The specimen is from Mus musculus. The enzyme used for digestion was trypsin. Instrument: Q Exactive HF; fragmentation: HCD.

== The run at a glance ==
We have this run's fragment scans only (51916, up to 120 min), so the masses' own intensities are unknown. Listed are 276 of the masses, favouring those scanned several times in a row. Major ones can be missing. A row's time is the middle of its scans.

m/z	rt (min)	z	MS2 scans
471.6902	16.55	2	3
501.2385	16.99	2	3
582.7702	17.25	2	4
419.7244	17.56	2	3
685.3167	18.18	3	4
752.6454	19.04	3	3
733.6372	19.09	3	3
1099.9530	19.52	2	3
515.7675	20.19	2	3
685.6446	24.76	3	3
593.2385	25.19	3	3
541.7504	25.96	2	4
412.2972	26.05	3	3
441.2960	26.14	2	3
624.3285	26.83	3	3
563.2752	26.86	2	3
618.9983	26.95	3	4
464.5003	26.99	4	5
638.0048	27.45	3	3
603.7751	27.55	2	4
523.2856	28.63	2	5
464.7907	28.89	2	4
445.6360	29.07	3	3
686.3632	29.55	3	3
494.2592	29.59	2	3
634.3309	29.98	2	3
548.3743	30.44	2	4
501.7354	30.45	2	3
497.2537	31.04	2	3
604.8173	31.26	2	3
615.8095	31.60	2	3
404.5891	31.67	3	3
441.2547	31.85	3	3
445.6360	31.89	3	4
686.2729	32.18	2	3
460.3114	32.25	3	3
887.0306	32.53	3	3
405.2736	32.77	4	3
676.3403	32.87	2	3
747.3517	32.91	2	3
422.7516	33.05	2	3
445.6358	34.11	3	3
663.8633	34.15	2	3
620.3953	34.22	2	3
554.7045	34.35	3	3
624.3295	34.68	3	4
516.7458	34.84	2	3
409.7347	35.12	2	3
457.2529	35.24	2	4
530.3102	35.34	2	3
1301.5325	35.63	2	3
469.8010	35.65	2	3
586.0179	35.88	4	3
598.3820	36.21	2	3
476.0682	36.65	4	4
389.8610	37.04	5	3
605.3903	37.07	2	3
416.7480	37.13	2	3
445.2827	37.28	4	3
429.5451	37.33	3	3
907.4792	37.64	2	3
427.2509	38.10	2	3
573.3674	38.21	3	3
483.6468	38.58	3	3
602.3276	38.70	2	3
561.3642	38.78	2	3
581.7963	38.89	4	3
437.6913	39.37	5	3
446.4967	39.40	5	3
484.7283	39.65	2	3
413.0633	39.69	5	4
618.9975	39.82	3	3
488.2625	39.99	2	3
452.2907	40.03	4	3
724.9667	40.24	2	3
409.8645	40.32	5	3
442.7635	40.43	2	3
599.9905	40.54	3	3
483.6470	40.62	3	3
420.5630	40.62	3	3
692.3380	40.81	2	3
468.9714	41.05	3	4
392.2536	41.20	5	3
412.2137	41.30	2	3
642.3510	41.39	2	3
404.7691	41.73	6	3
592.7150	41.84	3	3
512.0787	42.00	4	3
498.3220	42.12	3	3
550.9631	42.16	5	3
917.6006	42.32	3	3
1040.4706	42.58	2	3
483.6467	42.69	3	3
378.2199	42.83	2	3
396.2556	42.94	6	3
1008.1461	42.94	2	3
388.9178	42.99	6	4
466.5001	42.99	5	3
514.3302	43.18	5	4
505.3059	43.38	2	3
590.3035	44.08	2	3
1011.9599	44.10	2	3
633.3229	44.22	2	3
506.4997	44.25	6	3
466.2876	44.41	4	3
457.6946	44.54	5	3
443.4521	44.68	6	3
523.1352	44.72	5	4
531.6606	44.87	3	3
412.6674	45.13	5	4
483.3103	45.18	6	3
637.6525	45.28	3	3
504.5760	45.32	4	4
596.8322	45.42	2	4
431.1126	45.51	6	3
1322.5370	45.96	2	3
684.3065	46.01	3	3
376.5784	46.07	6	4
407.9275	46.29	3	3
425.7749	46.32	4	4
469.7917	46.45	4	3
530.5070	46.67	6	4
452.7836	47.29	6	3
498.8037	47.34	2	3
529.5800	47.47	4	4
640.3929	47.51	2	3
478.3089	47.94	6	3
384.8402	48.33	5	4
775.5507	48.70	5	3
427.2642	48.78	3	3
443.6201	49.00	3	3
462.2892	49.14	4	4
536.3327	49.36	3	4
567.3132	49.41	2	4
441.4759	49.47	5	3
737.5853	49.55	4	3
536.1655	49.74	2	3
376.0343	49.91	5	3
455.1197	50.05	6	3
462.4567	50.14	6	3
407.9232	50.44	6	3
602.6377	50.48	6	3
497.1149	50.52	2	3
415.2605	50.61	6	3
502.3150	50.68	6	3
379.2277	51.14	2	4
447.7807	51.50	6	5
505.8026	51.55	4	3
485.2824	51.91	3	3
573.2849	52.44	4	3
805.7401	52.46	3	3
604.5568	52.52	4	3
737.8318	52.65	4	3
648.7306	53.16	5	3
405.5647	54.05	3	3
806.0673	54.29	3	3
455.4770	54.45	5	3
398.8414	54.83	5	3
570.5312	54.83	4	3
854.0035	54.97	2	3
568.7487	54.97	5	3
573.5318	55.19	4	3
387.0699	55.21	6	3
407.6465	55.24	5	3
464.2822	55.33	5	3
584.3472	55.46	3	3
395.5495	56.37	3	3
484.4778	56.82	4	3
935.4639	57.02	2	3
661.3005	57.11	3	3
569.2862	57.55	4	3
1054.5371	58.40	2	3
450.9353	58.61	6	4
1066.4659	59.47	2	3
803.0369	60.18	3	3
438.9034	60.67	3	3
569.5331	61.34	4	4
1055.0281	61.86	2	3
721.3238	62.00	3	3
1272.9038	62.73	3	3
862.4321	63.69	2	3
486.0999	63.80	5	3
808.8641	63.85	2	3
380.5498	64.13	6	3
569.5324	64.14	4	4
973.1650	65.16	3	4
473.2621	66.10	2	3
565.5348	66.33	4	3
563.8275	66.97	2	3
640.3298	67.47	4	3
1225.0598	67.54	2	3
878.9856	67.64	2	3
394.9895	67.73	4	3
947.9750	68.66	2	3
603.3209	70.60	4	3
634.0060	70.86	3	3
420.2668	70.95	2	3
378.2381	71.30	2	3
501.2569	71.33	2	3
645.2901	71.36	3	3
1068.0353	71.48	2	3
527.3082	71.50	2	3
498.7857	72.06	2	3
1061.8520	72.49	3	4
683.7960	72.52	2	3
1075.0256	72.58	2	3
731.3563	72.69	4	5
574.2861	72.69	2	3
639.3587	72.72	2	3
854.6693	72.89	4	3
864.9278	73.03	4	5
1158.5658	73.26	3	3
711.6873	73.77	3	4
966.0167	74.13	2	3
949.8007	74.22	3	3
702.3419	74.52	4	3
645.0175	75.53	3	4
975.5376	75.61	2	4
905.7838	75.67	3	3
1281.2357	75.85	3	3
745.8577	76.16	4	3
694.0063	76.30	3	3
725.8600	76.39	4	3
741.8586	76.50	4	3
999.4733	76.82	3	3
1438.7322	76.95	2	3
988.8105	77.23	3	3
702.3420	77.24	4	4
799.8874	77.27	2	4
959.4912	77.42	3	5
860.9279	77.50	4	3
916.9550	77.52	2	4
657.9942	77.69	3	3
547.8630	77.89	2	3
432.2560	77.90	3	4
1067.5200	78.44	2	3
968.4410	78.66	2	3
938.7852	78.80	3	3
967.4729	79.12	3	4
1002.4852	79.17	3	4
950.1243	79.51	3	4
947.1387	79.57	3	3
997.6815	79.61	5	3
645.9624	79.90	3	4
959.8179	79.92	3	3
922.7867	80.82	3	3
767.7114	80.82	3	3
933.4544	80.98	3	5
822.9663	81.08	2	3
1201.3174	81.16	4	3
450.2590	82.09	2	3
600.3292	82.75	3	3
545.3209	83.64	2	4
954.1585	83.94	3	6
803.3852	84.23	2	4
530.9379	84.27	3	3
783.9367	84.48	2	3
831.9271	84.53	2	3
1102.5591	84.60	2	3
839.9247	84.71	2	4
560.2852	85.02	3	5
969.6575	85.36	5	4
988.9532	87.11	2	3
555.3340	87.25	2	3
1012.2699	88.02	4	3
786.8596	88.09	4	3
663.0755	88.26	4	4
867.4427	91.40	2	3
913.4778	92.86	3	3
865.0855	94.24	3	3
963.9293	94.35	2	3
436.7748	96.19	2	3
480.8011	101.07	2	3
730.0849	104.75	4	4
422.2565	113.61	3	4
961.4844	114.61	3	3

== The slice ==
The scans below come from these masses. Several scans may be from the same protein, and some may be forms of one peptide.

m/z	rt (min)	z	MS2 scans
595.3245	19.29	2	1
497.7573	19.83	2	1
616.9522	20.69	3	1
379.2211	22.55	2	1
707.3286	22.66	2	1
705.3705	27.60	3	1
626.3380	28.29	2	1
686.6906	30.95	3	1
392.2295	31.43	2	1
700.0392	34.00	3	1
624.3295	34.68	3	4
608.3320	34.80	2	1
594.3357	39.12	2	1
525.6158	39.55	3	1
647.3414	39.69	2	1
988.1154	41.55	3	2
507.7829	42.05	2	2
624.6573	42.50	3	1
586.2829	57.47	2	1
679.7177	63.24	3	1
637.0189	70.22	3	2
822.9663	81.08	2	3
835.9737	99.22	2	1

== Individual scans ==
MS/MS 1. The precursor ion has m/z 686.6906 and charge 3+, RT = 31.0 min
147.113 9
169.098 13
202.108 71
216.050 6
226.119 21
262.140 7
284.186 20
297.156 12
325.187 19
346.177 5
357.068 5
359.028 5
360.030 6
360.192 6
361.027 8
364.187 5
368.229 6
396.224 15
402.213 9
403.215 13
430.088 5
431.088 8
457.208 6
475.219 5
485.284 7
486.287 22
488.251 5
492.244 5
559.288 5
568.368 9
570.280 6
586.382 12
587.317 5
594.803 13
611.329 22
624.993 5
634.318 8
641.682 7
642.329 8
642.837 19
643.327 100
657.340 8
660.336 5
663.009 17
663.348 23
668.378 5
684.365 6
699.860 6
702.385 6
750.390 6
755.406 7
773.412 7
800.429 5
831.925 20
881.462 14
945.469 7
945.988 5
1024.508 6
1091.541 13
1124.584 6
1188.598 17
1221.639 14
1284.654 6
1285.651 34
Fragment ions: 147.11 (y1), 169.10 (b2), 226.12 (internal PQ), 262.14 (y2), 297.16 (b3), 325.19 (internal PQV), 346.18 (internal VYT-H2O), 364.19 (internal VYT), 368.23 (a4), 396.22 (b4), 488.25 (internal PQVY), 492.24 (internal QVYT), 559.29 (b5), 594.80 (y10²⁺), 611.33 (y11-CH4SO²⁺), 634.32 (y11-H2O²⁺), 642.33 (b6-H2O), 643.33 (y11²⁺), 660.34 (b6), 663.01 (y17³⁺), 663.35 (y17³⁺ M+1), 699.86 (y12²⁺), 702.39 (internal PQVYTI), 750.39 (y13²⁺), 755.41 (b7-H2O), 773.41 (b7), 831.93 (y14²⁺), 881.46 (y15²⁺), 1091.54 (y9), 1188.60 (y10), 1285.65 (y11)
Likeliest peptide: APQVYTIPPPKEQ(deam)M(ox)AKDK
Est. probability: 90%

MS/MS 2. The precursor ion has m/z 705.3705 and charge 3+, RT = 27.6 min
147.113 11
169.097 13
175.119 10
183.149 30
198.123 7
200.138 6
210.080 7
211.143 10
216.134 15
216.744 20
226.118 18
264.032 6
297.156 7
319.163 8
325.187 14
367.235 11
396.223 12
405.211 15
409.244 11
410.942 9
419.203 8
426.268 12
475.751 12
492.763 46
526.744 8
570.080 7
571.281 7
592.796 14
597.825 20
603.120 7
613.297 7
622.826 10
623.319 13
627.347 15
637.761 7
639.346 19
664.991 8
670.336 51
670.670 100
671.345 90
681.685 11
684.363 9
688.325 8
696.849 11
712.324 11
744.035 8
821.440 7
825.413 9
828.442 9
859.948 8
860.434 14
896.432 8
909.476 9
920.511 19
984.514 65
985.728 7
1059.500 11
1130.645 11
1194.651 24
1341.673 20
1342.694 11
Fragment ions: 147.11 (y1), 169.10 (b2), 297.16 (b3), 319.16 (y2), 325.19 (internal PQV), 396.22 (b4), 409.24 (internal TIPP), 622.83 (y10²⁺), 639.35 (y11-CH4SO²⁺), 671.35 (y11²⁺), 825.41 (b15-H2O²⁺), 859.95 (y14²⁺), 909.48 (y15²⁺), 984.51 (b17²⁺), 1341.67 (y11)
Likeliest peptide: APQVYTIPPPKEQM(ox)AKD(cam)K
Est. probability: 35%

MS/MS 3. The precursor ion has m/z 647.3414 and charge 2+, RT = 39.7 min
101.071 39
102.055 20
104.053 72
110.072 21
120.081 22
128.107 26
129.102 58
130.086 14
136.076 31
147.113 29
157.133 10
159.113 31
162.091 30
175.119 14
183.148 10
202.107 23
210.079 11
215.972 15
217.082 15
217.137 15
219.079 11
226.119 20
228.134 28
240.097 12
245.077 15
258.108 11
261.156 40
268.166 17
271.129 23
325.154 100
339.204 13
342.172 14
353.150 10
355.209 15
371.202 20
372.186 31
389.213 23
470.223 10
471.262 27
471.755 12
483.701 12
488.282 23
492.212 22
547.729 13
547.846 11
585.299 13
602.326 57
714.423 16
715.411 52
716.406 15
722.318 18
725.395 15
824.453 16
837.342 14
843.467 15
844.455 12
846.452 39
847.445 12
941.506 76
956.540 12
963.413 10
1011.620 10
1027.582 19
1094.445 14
Fragment ions: 101.07 (imm(Q)), 102.06 (imm(E)), 110.07 (imm(H)), 128.11 (a1), 129.10 (y1-H2O), 130.09 (y1-NH3), 147.11 (y1), 271.13 (b2), 355.21 (y3), 470.22 (b4), 725.40 (y6), 824.45 (y7)
Likeliest peptide: (ac)-LDAQVQELHAK
Est. probability: 35%

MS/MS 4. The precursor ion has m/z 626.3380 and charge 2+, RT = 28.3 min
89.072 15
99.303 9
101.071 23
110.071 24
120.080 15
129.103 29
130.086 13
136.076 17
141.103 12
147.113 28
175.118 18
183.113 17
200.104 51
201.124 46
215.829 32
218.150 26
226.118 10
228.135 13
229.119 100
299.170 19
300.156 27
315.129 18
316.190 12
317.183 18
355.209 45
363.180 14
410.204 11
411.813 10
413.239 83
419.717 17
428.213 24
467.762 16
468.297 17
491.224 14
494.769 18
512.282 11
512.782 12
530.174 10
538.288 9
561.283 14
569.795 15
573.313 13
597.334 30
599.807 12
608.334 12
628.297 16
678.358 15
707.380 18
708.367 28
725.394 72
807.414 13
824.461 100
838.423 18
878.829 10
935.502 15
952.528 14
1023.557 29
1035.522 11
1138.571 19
Fragment ions: 101.07 (imm(Q)), 110.07 (imm(H)), 129.10 (y1-H2O), 130.09 (y1-NH3), 147.11 (y1), 200.10 (internal AQ), 201.12 (a2), 218.15 (y2), 228.14 (internal QV), 229.12 (b2), 299.17 (y5²⁺), 300.16 (b3), 315.13 (internal DAQ), 355.21 (y3), 410.20 (b4-H2O), 428.21 (b4), 467.76 (y8-H2O²⁺), 468.30 (y4), 512.28 (y9²⁺), 512.78 (y9²⁺ M+1), 561.28 (y10-NH3²⁺), 569.80 (y10²⁺), 597.33 (y5), 707.38 (y6-H2O), 708.37 (y6-NH3), 725.39 (y6), 824.46 (y7), 935.50 (y8-NH3), 952.53 (y8), 1023.56 (y9)
Likeliest peptide: LDAQVQELHAK
Est. probability: 99%

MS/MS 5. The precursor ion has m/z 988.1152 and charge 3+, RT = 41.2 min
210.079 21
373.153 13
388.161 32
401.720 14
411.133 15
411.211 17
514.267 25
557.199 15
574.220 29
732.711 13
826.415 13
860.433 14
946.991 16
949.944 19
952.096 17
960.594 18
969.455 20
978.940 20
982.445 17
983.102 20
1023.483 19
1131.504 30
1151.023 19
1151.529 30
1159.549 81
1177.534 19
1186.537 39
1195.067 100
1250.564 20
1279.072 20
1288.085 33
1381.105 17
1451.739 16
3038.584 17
Fragment ions: 373.15 (internal WE(cam)), 388.16 (b3), 514.27 (y4), 557.20 (b4-NH3), 574.22 (b4), 949.94 (y16²⁺), 982.45 (parent-NH3³⁺), 1023.48 (y17²⁺), 1151.02 (y20-NH3²⁺), 1151.53 (y20-NH3²⁺ M+1), 1159.55 (y20²⁺), 1186.54 (y21-NH3²⁺), 1195.07 (y21²⁺), 1279.07 (y22-H2O²⁺), 1288.09 (y22²⁺), 1381.11 (y23²⁺), 1451.74 (y12)
Likeliest peptide: SNWE(cam)AGNTFTC(cam)SVLHEGLHNHHTEK
Est. probability: 40%

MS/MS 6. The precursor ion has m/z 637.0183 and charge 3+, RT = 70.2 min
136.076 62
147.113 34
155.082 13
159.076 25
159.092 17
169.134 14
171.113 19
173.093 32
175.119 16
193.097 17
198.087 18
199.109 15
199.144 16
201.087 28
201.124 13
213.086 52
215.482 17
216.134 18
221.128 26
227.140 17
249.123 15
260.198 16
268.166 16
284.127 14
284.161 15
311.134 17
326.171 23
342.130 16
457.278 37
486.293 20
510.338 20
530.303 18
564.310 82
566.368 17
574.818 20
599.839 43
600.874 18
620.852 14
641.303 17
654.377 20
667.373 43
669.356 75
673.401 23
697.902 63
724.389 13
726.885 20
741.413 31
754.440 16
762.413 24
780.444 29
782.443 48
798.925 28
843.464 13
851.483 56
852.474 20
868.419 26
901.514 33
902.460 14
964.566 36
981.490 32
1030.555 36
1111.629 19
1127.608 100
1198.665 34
Fragment ions: 136.08 (imm(Y)), 147.11 (y1), 199.11 (b2-NH3), 216.13 (b2), 260.20 (y2), 326.17 (b7-H2O²⁺), 342.13 (internal PED), 457.28 (b5), 510.34 (y4), 564.31 (y9²⁺), 620.85 (y10²⁺), 669.36 (b7), 673.40 (y5), 726.89 (y12²⁺), 754.44 (a8), 762.41 (y13²⁺), 782.44 (b8), 901.51 (y7), 1030.56 (y8), 1127.61 (y9)
Likeliest peptide: SKGLAPDLPEDLYHLIK
Est. probability: 99%
Looks chimeric with: EAIDSPVSFLALHNQIR (3+, m/z 637.34): 175.12 (y1), 201.09 (b2), 530.30 (y4), 780.44 (y6), 851.48 (y7), 964.57 (y8), 1198.67 (y10)

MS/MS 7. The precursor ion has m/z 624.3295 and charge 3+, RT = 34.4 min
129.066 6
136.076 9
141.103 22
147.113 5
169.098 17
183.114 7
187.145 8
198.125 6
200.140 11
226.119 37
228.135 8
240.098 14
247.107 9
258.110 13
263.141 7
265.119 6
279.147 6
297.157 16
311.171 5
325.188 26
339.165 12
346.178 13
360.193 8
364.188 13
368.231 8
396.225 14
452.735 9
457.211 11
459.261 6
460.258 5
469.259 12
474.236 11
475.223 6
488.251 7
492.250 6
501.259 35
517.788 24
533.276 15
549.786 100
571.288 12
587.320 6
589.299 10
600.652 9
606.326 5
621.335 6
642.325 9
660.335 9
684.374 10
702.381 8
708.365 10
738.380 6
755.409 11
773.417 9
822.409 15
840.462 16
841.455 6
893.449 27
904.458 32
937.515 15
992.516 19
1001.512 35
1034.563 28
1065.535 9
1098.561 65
Fragment ions: 136.08 (imm(Y)), 141.10 (a2), 147.11 (y1), 169.10 (b2), 198.13 (internal PQ-CO), 200.14 (y2-H2O), 226.12 (internal PQ), 228.14 (internal QV), 247.11 (internal YT-H2O), 263.14 (internal VY), 265.12 (internal YT), 279.15 (b3-H2O), 297.16 (b3), 325.19 (internal PQV), 346.18 (internal VYT-H2O), 364.19 (internal VYT), 368.23 (a4), 396.23 (b4), 452.74 (y7²⁺), 469.26 (y8-CH4SO²⁺), 488.25 (internal PQVY), 492.25 (y8-H2O²⁺), 501.26 (y8²⁺), 517.79 (y9-CH4SO²⁺), 549.79 (y9²⁺), 589.30 (internal PQVYT), 600.65 (y15³⁺), 606.33 (y10²⁺), 642.33 (b6-H2O), 660.34 (b6), 702.38 (internal PQVYTI), 738.38 (y12²⁺), 755.41 (b7-H2O), 773.42 (b7), 840.46 (y7-CH4SO), 904.46 (y7), 937.52 (y8-CH4SO), 1001.51 (y8), 1034.56 (y9-CH4SO), 1098.56 (y9)
Likeliest peptide: APQVYTIPPPKE(cam)QM(ox)AK
Est. probability: 45%
Also possible: APQVYTIPPPK(cam)EQM(ox)AK (25%)

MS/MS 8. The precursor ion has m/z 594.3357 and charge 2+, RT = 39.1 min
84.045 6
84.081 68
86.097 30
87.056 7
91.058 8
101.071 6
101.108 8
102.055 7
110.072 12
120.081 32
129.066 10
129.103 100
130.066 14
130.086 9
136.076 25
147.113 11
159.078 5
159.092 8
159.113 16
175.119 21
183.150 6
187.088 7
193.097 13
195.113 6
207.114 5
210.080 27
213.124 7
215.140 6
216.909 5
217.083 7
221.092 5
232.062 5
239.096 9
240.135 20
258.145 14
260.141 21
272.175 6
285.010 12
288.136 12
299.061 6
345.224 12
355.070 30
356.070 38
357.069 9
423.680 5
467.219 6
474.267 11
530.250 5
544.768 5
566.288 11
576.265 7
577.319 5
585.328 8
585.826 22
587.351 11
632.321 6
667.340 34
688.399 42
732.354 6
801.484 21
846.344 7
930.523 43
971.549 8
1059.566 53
Fragment ions: 84.05 (imm(E-H2O)), 84.08 (imm(K-NH3)), 86.10 (imm(L/I)), 101.11 (a1), 102.06 (imm(E)), 175.12 (y1), 240.14 (b2-H2O), 258.15 (b2), 345.22 (y3), 474.27 (y4), 585.33 (parent-H2O²⁺), 585.83 (parent-NH3²⁺), 587.35 (y5), 688.40 (y6), 801.48 (y7), 930.52 (y8), 1059.57 (y9)
Likeliest peptide: KEELTLEGIR
Est. probability: 99%

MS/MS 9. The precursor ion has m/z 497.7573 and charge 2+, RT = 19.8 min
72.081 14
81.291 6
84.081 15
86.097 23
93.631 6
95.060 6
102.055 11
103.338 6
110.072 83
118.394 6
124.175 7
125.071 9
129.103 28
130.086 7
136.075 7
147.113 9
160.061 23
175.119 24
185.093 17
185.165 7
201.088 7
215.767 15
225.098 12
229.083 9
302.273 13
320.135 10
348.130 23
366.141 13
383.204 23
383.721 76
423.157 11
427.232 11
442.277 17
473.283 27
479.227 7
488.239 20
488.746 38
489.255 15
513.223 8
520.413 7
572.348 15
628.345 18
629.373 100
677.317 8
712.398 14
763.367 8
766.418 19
Fragment ions: 72.08 (imm(V)), 110.07 (imm(H)), 175.12 (y1), 201.09 (a2), 225.10 (internal SH), 229.08 (b2), 348.13 (b3-H2O), 366.14 (b3), 383.72 (y7²⁺), 423.16 (b4), 427.23 (y8²⁺), 473.28 (y4), 488.75 (parent-H2O²⁺), 572.35 (y5), 629.37 (y6), 766.42 (y7)
Likeliest peptide: (+26)-DSHGVAQVR
Est. probability: 85%

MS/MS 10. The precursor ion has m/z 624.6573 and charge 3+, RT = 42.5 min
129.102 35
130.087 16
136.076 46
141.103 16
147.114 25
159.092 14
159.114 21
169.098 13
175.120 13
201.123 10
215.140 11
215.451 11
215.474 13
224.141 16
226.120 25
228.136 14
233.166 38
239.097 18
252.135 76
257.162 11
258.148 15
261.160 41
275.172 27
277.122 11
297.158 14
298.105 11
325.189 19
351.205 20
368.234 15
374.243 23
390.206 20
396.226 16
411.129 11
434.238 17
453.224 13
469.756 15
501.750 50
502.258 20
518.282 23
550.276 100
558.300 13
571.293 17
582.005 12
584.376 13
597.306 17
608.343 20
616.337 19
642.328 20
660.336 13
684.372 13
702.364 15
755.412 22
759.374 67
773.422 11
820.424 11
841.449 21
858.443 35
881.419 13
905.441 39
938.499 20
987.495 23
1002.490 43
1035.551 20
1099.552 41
Relative to scan 1, the neutral mass is about 186.10 Da lighter. Shared peaks include that scan's b2, b3, b4, b6, b7 and y1. Moved by the same mass, divided by the ion's charge: that scan's y9 to 905.44 (y7 here), y10 to 1002.49 (y8 here), y10²⁺ to 501.75 (y8²⁺ here), y11 to 1099.55 (y9 here), y11²⁺ to 550.28 (y9²⁺ here).
Fragment ions: 129.10 (y1-H2O), 130.09 (y1-NH3), 136.08 (imm(Y)), 141.10 (a2), 147.11 (y1), 169.10 (b2), 201.12 (y2-NH3), 297.16 (b3), 325.19 (internal PQV), 396.23 (b4), 453.22 (y7²⁺), 469.76 (y8-CH4SO²⁺), 501.75 (y8²⁺), 518.28 (y9-CH4SO²⁺), 550.28 (y9²⁺), 642.33 (b6-H2O), 660.34 (b6), 755.41 (b7-H2O), 773.42 (b7), 841.45 (y7-CH4SO), 905.44 (y7), 938.50 (y8-CH4SO), 1002.49 (y8), 1035.55 (y9-CH4SO), 1099.55 (y9)
Likeliest peptide: APQVYTIPPPK(cm)EQM(ox)AK
Est. probability: 65%

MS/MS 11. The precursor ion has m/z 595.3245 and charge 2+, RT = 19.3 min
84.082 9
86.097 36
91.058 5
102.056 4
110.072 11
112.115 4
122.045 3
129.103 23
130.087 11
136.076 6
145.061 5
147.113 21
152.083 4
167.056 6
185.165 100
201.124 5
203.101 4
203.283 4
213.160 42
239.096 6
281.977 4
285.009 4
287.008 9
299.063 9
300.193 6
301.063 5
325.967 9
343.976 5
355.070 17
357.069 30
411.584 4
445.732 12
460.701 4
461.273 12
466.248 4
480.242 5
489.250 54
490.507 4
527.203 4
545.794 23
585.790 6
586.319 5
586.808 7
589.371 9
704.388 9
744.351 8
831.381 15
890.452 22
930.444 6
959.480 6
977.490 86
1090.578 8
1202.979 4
Fragment ions: 84.08 (imm(K-NH3)), 86.10 (imm(L/I)), 102.06 (imm(E)), 129.10 (y1-H2O), 130.09 (y1-NH3), 145.06 (internal SG), 147.11 (y1), 185.17 (a2), 201.12 (internal LS), 213.16 (b2), 300.19 (b3), 445.73 (y8²⁺), 461.27 (y4), 480.24 (y9-H2O²⁺), 489.25 (y9²⁺), 545.79 (y10²⁺), 586.32 (parent-H2O²⁺), 586.81 (parent-NH3²⁺), 589.37 (y5), 704.39 (y6), 890.45 (y8), 930.44 (b9), 959.48 (y9-H2O), 977.49 (y9), 1090.58 (y10)
Likeliest peptide: VLSGEDKSNIK
Est. probability: 99%

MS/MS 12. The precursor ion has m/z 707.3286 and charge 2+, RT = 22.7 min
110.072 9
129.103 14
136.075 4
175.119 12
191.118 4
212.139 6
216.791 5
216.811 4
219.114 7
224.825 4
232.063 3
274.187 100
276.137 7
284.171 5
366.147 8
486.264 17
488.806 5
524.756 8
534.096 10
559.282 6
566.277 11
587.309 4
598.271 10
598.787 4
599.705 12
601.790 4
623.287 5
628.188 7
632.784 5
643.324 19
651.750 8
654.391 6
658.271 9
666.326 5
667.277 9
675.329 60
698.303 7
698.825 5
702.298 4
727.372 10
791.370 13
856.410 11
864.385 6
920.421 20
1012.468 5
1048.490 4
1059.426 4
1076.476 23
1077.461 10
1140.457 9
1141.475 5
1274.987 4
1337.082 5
Fragment ions: 175.12 (y1), 191.12 (a2), 219.11 (b2), 274.19 (y2), 276.14 (internal M(ox)K), 366.15 (b3), 486.26 (y4), 524.76 (y9²⁺), 559.28 (b5-CH4SO), 566.28 (y10-CH4SO²⁺), 587.31 (y5), 598.27 (y10²⁺), 623.29 (b5), 675.33 (parent-CH4SO²⁺), 698.83 (parent-NH3²⁺), 727.37 (y7-CH4SO), 791.37 (y7), 856.41 (y8-CH4SO), 864.39 (b8-CH4SO), 920.42 (y8), 1048.49 (y9), 1140.46 (b10)
Likeliest peptide: FAM(ox)KEM(ox)GTPDVR
Est. probability: 99%

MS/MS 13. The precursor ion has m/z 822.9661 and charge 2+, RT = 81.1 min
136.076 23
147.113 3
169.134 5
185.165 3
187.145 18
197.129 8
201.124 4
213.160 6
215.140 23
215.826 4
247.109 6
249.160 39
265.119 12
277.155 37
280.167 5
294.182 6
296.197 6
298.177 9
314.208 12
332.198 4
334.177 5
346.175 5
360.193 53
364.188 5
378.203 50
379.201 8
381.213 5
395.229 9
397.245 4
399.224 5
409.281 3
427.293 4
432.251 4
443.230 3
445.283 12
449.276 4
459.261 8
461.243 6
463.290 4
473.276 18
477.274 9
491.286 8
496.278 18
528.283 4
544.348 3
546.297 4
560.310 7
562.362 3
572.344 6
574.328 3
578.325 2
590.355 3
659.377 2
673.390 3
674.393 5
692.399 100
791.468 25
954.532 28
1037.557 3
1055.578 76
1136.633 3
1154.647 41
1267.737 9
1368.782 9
Fragment ions: 136.08 (imm(Y)), 147.11 (y1), 169.13 (internal VP-CO), 185.17 (internal LV-CO), 187.15 (internal TL-CO), 197.13 (internal VP), 201.12 (internal VT), 213.16 (internal LV), 215.14 (internal TL), 247.11 (internal YT-H2O), 249.16 (a2), 265.12 (internal YT), 277.16 (b2), 280.17 (internal PVT-H2O), 294.18 (y2), 296.20 (internal VPV), 298.18 (internal PVT), 314.21 (internal TLV), 346.18 (internal VTY-H2O), 360.19 (b3-H2O), 364.19 (internal VTY), 378.20 (b3), 395.23 (y3), 397.25 (internal VPVT), 399.22 (internal PVTT), 459.26 (internal YVPV), 461.24 (internal TYVP), 463.29 (a4), 473.28 (b4-H2O), 477.27 (internal YTLV), 491.29 (b4), 496.28 (y4), 546.30 (internal PVTTF), 562.36 (a5), 572.34 (b5-H2O), 578.33 (y5-NH3), 590.36 (b5), 673.39 (b6-H2O), 674.39 (y6-H2O), 692.40 (y6), 791.47 (y7), 954.53 (y8), 1055.58 (y9), 1136.63 (y10-H2O), 1154.65 (y10), 1267.74 (y11), 1368.78 (y12)
Likeliest peptide: LYTLVTYVPVTTFK
Est. probability: 99%

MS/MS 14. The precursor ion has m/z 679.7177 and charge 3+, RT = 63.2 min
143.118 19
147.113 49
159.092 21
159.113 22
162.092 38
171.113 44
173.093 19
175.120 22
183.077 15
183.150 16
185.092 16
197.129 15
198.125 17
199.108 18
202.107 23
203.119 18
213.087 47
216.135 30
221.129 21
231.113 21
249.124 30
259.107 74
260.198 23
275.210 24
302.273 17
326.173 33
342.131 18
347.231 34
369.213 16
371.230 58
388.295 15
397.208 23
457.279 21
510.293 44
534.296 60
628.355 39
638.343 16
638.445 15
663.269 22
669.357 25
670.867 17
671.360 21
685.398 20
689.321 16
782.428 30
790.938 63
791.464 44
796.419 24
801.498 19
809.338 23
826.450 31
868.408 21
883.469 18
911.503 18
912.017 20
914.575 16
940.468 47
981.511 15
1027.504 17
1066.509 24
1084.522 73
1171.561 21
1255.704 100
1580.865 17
Against scan 6, the neutral mass is about 128.10 Da heavier. Shared peaks include scan 6's b2, b5, b7, b8 and y1. Moved by the same mass, divided by the ion's charge: scan 6's y2 to 388.30 (y3 here), y4 to 638.45 (y5 here), y5 to 801.50 (y6 here), y9 to 1255.70 (y10 here), y9²⁺ to 628.36 (y10²⁺ here).
Fragment ions: 147.11 (y1), 198.13 (b2-H2O), 199.11 (b2-NH3), 216.14 (b2), 275.21 (y2), 326.17 (b7-H2O²⁺), 342.13 (internal PED), 369.21 (b4-NH3), 388.30 (y3), 397.21 (internal LAPD), 457.28 (b5), 628.36 (y10²⁺), 638.45 (y5), 669.36 (b7), 782.43 (b8), 790.94 (y13²⁺), 801.50 (y6), 826.45 (y14²⁺), 911.50 (y16²⁺), 914.58 (y7), 1255.70 (y10), 1580.87 (y13)
Likeliest peptide: SKGLAPDLPEDLYHLIKK
Est. probability: 99%

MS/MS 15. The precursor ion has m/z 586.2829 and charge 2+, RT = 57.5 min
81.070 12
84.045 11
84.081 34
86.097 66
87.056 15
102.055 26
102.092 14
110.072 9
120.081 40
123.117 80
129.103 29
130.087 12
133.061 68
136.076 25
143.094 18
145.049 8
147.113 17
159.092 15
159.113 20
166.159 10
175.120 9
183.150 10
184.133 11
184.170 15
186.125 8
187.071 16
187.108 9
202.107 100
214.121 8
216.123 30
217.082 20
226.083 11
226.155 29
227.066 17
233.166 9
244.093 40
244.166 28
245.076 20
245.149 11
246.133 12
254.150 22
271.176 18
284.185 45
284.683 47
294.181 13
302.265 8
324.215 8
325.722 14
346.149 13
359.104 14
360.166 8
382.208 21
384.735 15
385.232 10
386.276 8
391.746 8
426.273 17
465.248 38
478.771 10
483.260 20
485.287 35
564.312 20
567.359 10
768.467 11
Fragment ions: 84.05 (imm(E-H2O)), 86.10 (imm(L/I)), 87.06 (imm(N)), 102.06 (imm(E)), 133.06 (y1), 226.16 (a2), 244.09 (y2-H2O), 245.08 (y2-NH3), 254.15 (b2), 382.21 (b3), 465.25 (b4-H2O), 483.26 (b4), 564.31 (b5-H2O)
Likeliest peptide: (+26)-NLQTVNVDEN
Est. probability: 40%

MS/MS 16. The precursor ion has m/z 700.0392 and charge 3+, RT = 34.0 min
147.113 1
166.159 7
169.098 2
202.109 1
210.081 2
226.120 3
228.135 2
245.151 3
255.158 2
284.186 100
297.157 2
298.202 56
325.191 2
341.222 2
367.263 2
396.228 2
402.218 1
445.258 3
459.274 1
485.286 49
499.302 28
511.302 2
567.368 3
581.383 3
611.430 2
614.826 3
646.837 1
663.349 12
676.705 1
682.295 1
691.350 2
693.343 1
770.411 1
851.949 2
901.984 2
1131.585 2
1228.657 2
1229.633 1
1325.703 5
Fragment ions: 147.11 (y1), 169.10 (b2), 297.16 (b3), 396.23 (b4), 614.83 (y10²⁺), 663.35 (y11²⁺), 770.41 (y13²⁺), 851.95 (y14²⁺), 1131.59 (y9), 1228.66 (y10), 1325.70 (y11)
Likeliest peptide: APQVYTIPPPKEQMAKD(cam)K
Est. probability: 10%
Also possible: APQVYTIPPPKE(cam)QMAKDK (10%); APQVYTIPPPKEQM(cam)AKDK (10%)

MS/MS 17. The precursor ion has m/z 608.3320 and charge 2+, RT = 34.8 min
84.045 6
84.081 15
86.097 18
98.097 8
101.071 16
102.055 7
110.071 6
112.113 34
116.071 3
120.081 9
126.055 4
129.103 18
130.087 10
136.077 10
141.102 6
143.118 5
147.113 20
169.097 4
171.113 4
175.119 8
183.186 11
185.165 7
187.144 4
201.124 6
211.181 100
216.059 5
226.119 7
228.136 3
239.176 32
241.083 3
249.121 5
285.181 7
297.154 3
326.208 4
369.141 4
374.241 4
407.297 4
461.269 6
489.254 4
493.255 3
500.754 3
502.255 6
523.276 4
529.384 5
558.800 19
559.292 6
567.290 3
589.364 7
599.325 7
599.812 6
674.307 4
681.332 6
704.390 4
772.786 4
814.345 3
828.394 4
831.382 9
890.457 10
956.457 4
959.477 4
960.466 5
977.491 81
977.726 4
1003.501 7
Fragment ions: -
Likeliest peptide: unidentified

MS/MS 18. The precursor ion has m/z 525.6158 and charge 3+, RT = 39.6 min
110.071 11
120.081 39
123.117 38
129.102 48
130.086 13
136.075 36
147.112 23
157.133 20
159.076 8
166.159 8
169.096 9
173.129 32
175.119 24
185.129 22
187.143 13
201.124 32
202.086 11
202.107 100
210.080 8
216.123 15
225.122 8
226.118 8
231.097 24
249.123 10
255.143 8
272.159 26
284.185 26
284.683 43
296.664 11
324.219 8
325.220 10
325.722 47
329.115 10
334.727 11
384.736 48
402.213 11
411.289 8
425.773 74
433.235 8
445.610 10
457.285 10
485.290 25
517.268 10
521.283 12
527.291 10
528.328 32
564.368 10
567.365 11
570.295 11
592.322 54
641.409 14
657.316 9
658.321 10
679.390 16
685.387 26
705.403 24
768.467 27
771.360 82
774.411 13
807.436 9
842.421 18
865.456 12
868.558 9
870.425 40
Fragment ions: 129.10 (y1-H2O), 130.09 (y1-NH3), 147.11 (y1), 296.66 (y5²⁺), 457.29 (y4-CH4SO), 521.28 (y4), 592.32 (y5), 641.41 (y6-CH4SO), 657.32 (b5), 705.40 (y6), 771.36 (b6), 870.43 (b7)
Likeliest peptide: (ac)-REELSNVLAAM(ox)RK
Est. probability: 45%

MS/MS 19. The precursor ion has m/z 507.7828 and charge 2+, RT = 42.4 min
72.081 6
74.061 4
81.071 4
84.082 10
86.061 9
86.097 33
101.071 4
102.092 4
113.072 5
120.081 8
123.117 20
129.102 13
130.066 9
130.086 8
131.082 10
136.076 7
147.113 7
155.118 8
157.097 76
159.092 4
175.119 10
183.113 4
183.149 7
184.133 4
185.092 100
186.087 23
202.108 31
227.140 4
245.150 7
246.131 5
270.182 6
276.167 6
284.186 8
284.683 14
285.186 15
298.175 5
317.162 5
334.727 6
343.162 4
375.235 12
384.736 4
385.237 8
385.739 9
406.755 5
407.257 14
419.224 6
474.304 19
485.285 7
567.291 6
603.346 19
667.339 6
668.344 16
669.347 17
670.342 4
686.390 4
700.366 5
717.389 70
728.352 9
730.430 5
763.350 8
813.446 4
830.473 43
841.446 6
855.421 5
Fragment ions: 72.08 (imm(V)), 74.06 (imm(T)), 86.06 (a1), 86.10 (imm(L/I)), 157.10 (a2), 175.12 (y1), 185.09 (b2), 270.18 (a3), 276.17 (y2), 298.18 (b3), 343.16 (internal NEV), 375.24 (y3), 474.30 (y4), 603.35 (y5), 700.37 (y6-NH3), 717.39 (y6), 813.45 (y7-NH3), 830.47 (y7)
Likeliest peptide: (+26)-SAINEVVTR
Est. probability: 70%

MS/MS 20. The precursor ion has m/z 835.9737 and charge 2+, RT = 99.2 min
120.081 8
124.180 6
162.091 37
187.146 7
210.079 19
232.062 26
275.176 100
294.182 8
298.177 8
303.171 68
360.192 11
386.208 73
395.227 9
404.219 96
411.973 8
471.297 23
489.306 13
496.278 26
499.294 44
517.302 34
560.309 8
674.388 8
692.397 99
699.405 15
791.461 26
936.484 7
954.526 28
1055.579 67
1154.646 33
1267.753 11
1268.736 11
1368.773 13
Compared with scan 13, this peptide measures about 26.02 Da heavier. Recurring here: scan 13's y3, y4, y6, y7, y8, y9, y10 and y12. Moved by the same mass: scan 13's b2 to 303.17, b3 to 404.22, b4 to 517.30.
Fragment ions: 120.08 (imm(F)), 275.18 (a2), 294.18 (y2), 298.18 (internal PVT), 303.17 (b2), 360.19 (internal YVP), 386.21 (b3-H2O), 395.23 (y3), 404.22 (b3), 489.31 (a4), 496.28 (y4), 499.29 (b4-H2O), 517.30 (b4), 674.39 (y6-H2O), 692.40 (y6), 699.41 (b6-H2O), 791.46 (y7), 954.53 (y8), 1055.58 (y9), 1154.65 (y10), 1368.77 (y12)
Likeliest peptide: (+26)-LYTLVTYVPVTTFK
Est. probability: 85%

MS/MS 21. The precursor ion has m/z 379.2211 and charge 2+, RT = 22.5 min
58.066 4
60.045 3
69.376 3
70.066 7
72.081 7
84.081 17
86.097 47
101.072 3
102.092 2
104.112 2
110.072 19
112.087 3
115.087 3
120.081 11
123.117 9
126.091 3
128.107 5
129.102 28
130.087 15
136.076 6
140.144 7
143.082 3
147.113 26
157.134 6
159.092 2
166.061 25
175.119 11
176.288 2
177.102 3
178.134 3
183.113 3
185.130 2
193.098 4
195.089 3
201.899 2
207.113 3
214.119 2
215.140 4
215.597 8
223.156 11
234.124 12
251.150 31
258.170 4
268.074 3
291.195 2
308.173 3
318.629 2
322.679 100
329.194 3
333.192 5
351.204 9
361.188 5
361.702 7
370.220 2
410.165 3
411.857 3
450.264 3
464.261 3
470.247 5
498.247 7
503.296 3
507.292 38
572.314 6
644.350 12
Fragment ions: 72.08 (imm(V)), 84.08 (imm(K-NH3)), 86.10 (imm(L/I)), 110.07 (imm(H)), 120.08 (imm(F)), 129.10 (y1-H2O), 130.09 (y1-NH3), 147.11 (y1), 195.09 (internal HG), 214.12 (internal GVG), 223.16 (a2), 251.15 (b2), 308.17 (b3), 322.68 (y6²⁺), 333.19 (y3-H2O), 351.20 (y3), 361.19 (internal GVGF), 370.22 (parent-H2O²⁺), 464.26 (b5), 507.29 (y5), 644.35 (y6)
Likeliest peptide: IHGVGFK
Est. probability: 99%

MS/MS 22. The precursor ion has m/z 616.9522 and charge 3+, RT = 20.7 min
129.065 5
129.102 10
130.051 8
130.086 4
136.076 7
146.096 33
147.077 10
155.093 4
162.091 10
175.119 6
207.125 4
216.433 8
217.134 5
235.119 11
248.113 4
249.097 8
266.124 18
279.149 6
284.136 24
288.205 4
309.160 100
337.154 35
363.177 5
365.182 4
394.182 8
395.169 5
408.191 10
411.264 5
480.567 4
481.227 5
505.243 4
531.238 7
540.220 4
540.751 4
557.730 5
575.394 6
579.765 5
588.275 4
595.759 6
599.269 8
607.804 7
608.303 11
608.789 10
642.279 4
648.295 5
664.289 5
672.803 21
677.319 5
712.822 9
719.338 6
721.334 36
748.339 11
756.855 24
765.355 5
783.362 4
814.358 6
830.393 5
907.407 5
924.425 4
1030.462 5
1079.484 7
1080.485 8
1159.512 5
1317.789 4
Fragment ions: -
Likeliest peptide: no reliable match

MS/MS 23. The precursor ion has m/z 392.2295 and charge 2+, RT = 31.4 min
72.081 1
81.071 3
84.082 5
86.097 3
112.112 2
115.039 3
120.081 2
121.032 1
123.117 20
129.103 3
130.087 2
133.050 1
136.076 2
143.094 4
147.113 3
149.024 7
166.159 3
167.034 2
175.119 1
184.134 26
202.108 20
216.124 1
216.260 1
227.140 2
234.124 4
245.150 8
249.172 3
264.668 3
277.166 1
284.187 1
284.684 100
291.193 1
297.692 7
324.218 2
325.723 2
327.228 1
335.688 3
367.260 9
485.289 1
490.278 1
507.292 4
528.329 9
Fragment ions: 72.08 (imm(V)), 84.08 (imm(K-NH3)), 86.10 (imm(L/I)), 112.11 (a1), 120.08 (imm(F)), 129.10 (y1-H2O), 130.09 (y1-NH3), 147.11 (y1), 249.17 (a2), 277.17 (b2), 490.28 (b5), 507.29 (y5)
Likeliest peptide: (+26)-IHGVGFK
Est. probability: 30%

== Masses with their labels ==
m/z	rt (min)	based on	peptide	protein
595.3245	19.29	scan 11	VLSGEDKSNIK	Hba (or a close relative)
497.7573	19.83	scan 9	(+26)-DSHGVAQVR	Rps13
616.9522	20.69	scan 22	no label	-
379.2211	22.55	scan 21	IHGVGFK	Rpl31
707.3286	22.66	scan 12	FAM(ox)KEM(ox)GTPDVR	Rpl31
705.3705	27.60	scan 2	APQVYTIPPPKEQM(ox)AKD(cam)K (only a guess)	Ighg1, if the peptide is right
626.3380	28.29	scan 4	LDAQVQELHAK	Myh10
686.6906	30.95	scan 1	APQVYTIPPPKEQ(deam)M(ox)AKDK	Ighg1
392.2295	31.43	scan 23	(+26)-IHGVGFK (only a guess)	Rpl31, if the peptide is right
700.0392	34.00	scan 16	APQVYTIPPPKEQMAKD(cam)K (only a guess)	Ighg1, if the peptide is right
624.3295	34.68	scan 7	APQVYTIPPPKE(cam)QM(ox)AK (only a guess)	Ighg1, if the peptide is right
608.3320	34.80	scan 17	no label	-
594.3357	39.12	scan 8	KEELTLEGIR	Eif4a1
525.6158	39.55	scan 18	(ac)-REELSNVLAAM(ox)RK (only a guess)	Rpl36, if the peptide is right
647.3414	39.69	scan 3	(ac)-LDAQVQELHAK (only a guess)	Myh10, if the peptide is right
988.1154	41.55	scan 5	SNWE(cam)AGNTFTC(cam)SVLHEGLHNHHTEK (only a guess)	Ighg1, if the peptide is right
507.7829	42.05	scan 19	(+26)-SAINEVVTR (uncertain)	Rpl31, if the peptide is right
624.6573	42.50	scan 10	APQVYTIPPPK(cm)EQM(ox)AK (uncertain)	Ighg1, if the peptide is right
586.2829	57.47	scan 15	(+26)-NLQTVNVDEN (only a guess)	Rpl31, if the peptide is right
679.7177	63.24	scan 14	SKGLAPDLPEDLYHLIKK	Rps13
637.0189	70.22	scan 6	SKGLAPDLPEDLYHLIK	Rps13
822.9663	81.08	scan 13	LYTLVTYVPVTTFK	Rpl31
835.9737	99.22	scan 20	(+26)-LYTLVTYVPVTTFK	Rpl31

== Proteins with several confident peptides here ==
- Scans 6, 9 and 14: 3 peptides of Small ribosomal subunit protein uS15 (Rps13, P62301). These scans cover residues 56-64 and 77-94 of its 151 residues.
- Scans 12, 13, 20 and 21: 3 peptides of Large ribosomal subunit protein eL31 (Rpl31, P62900). These scans cover residues 33-39, 52-63 and 102-115 of its 125 residues. Scans 15, 19 and 23 may belong here too.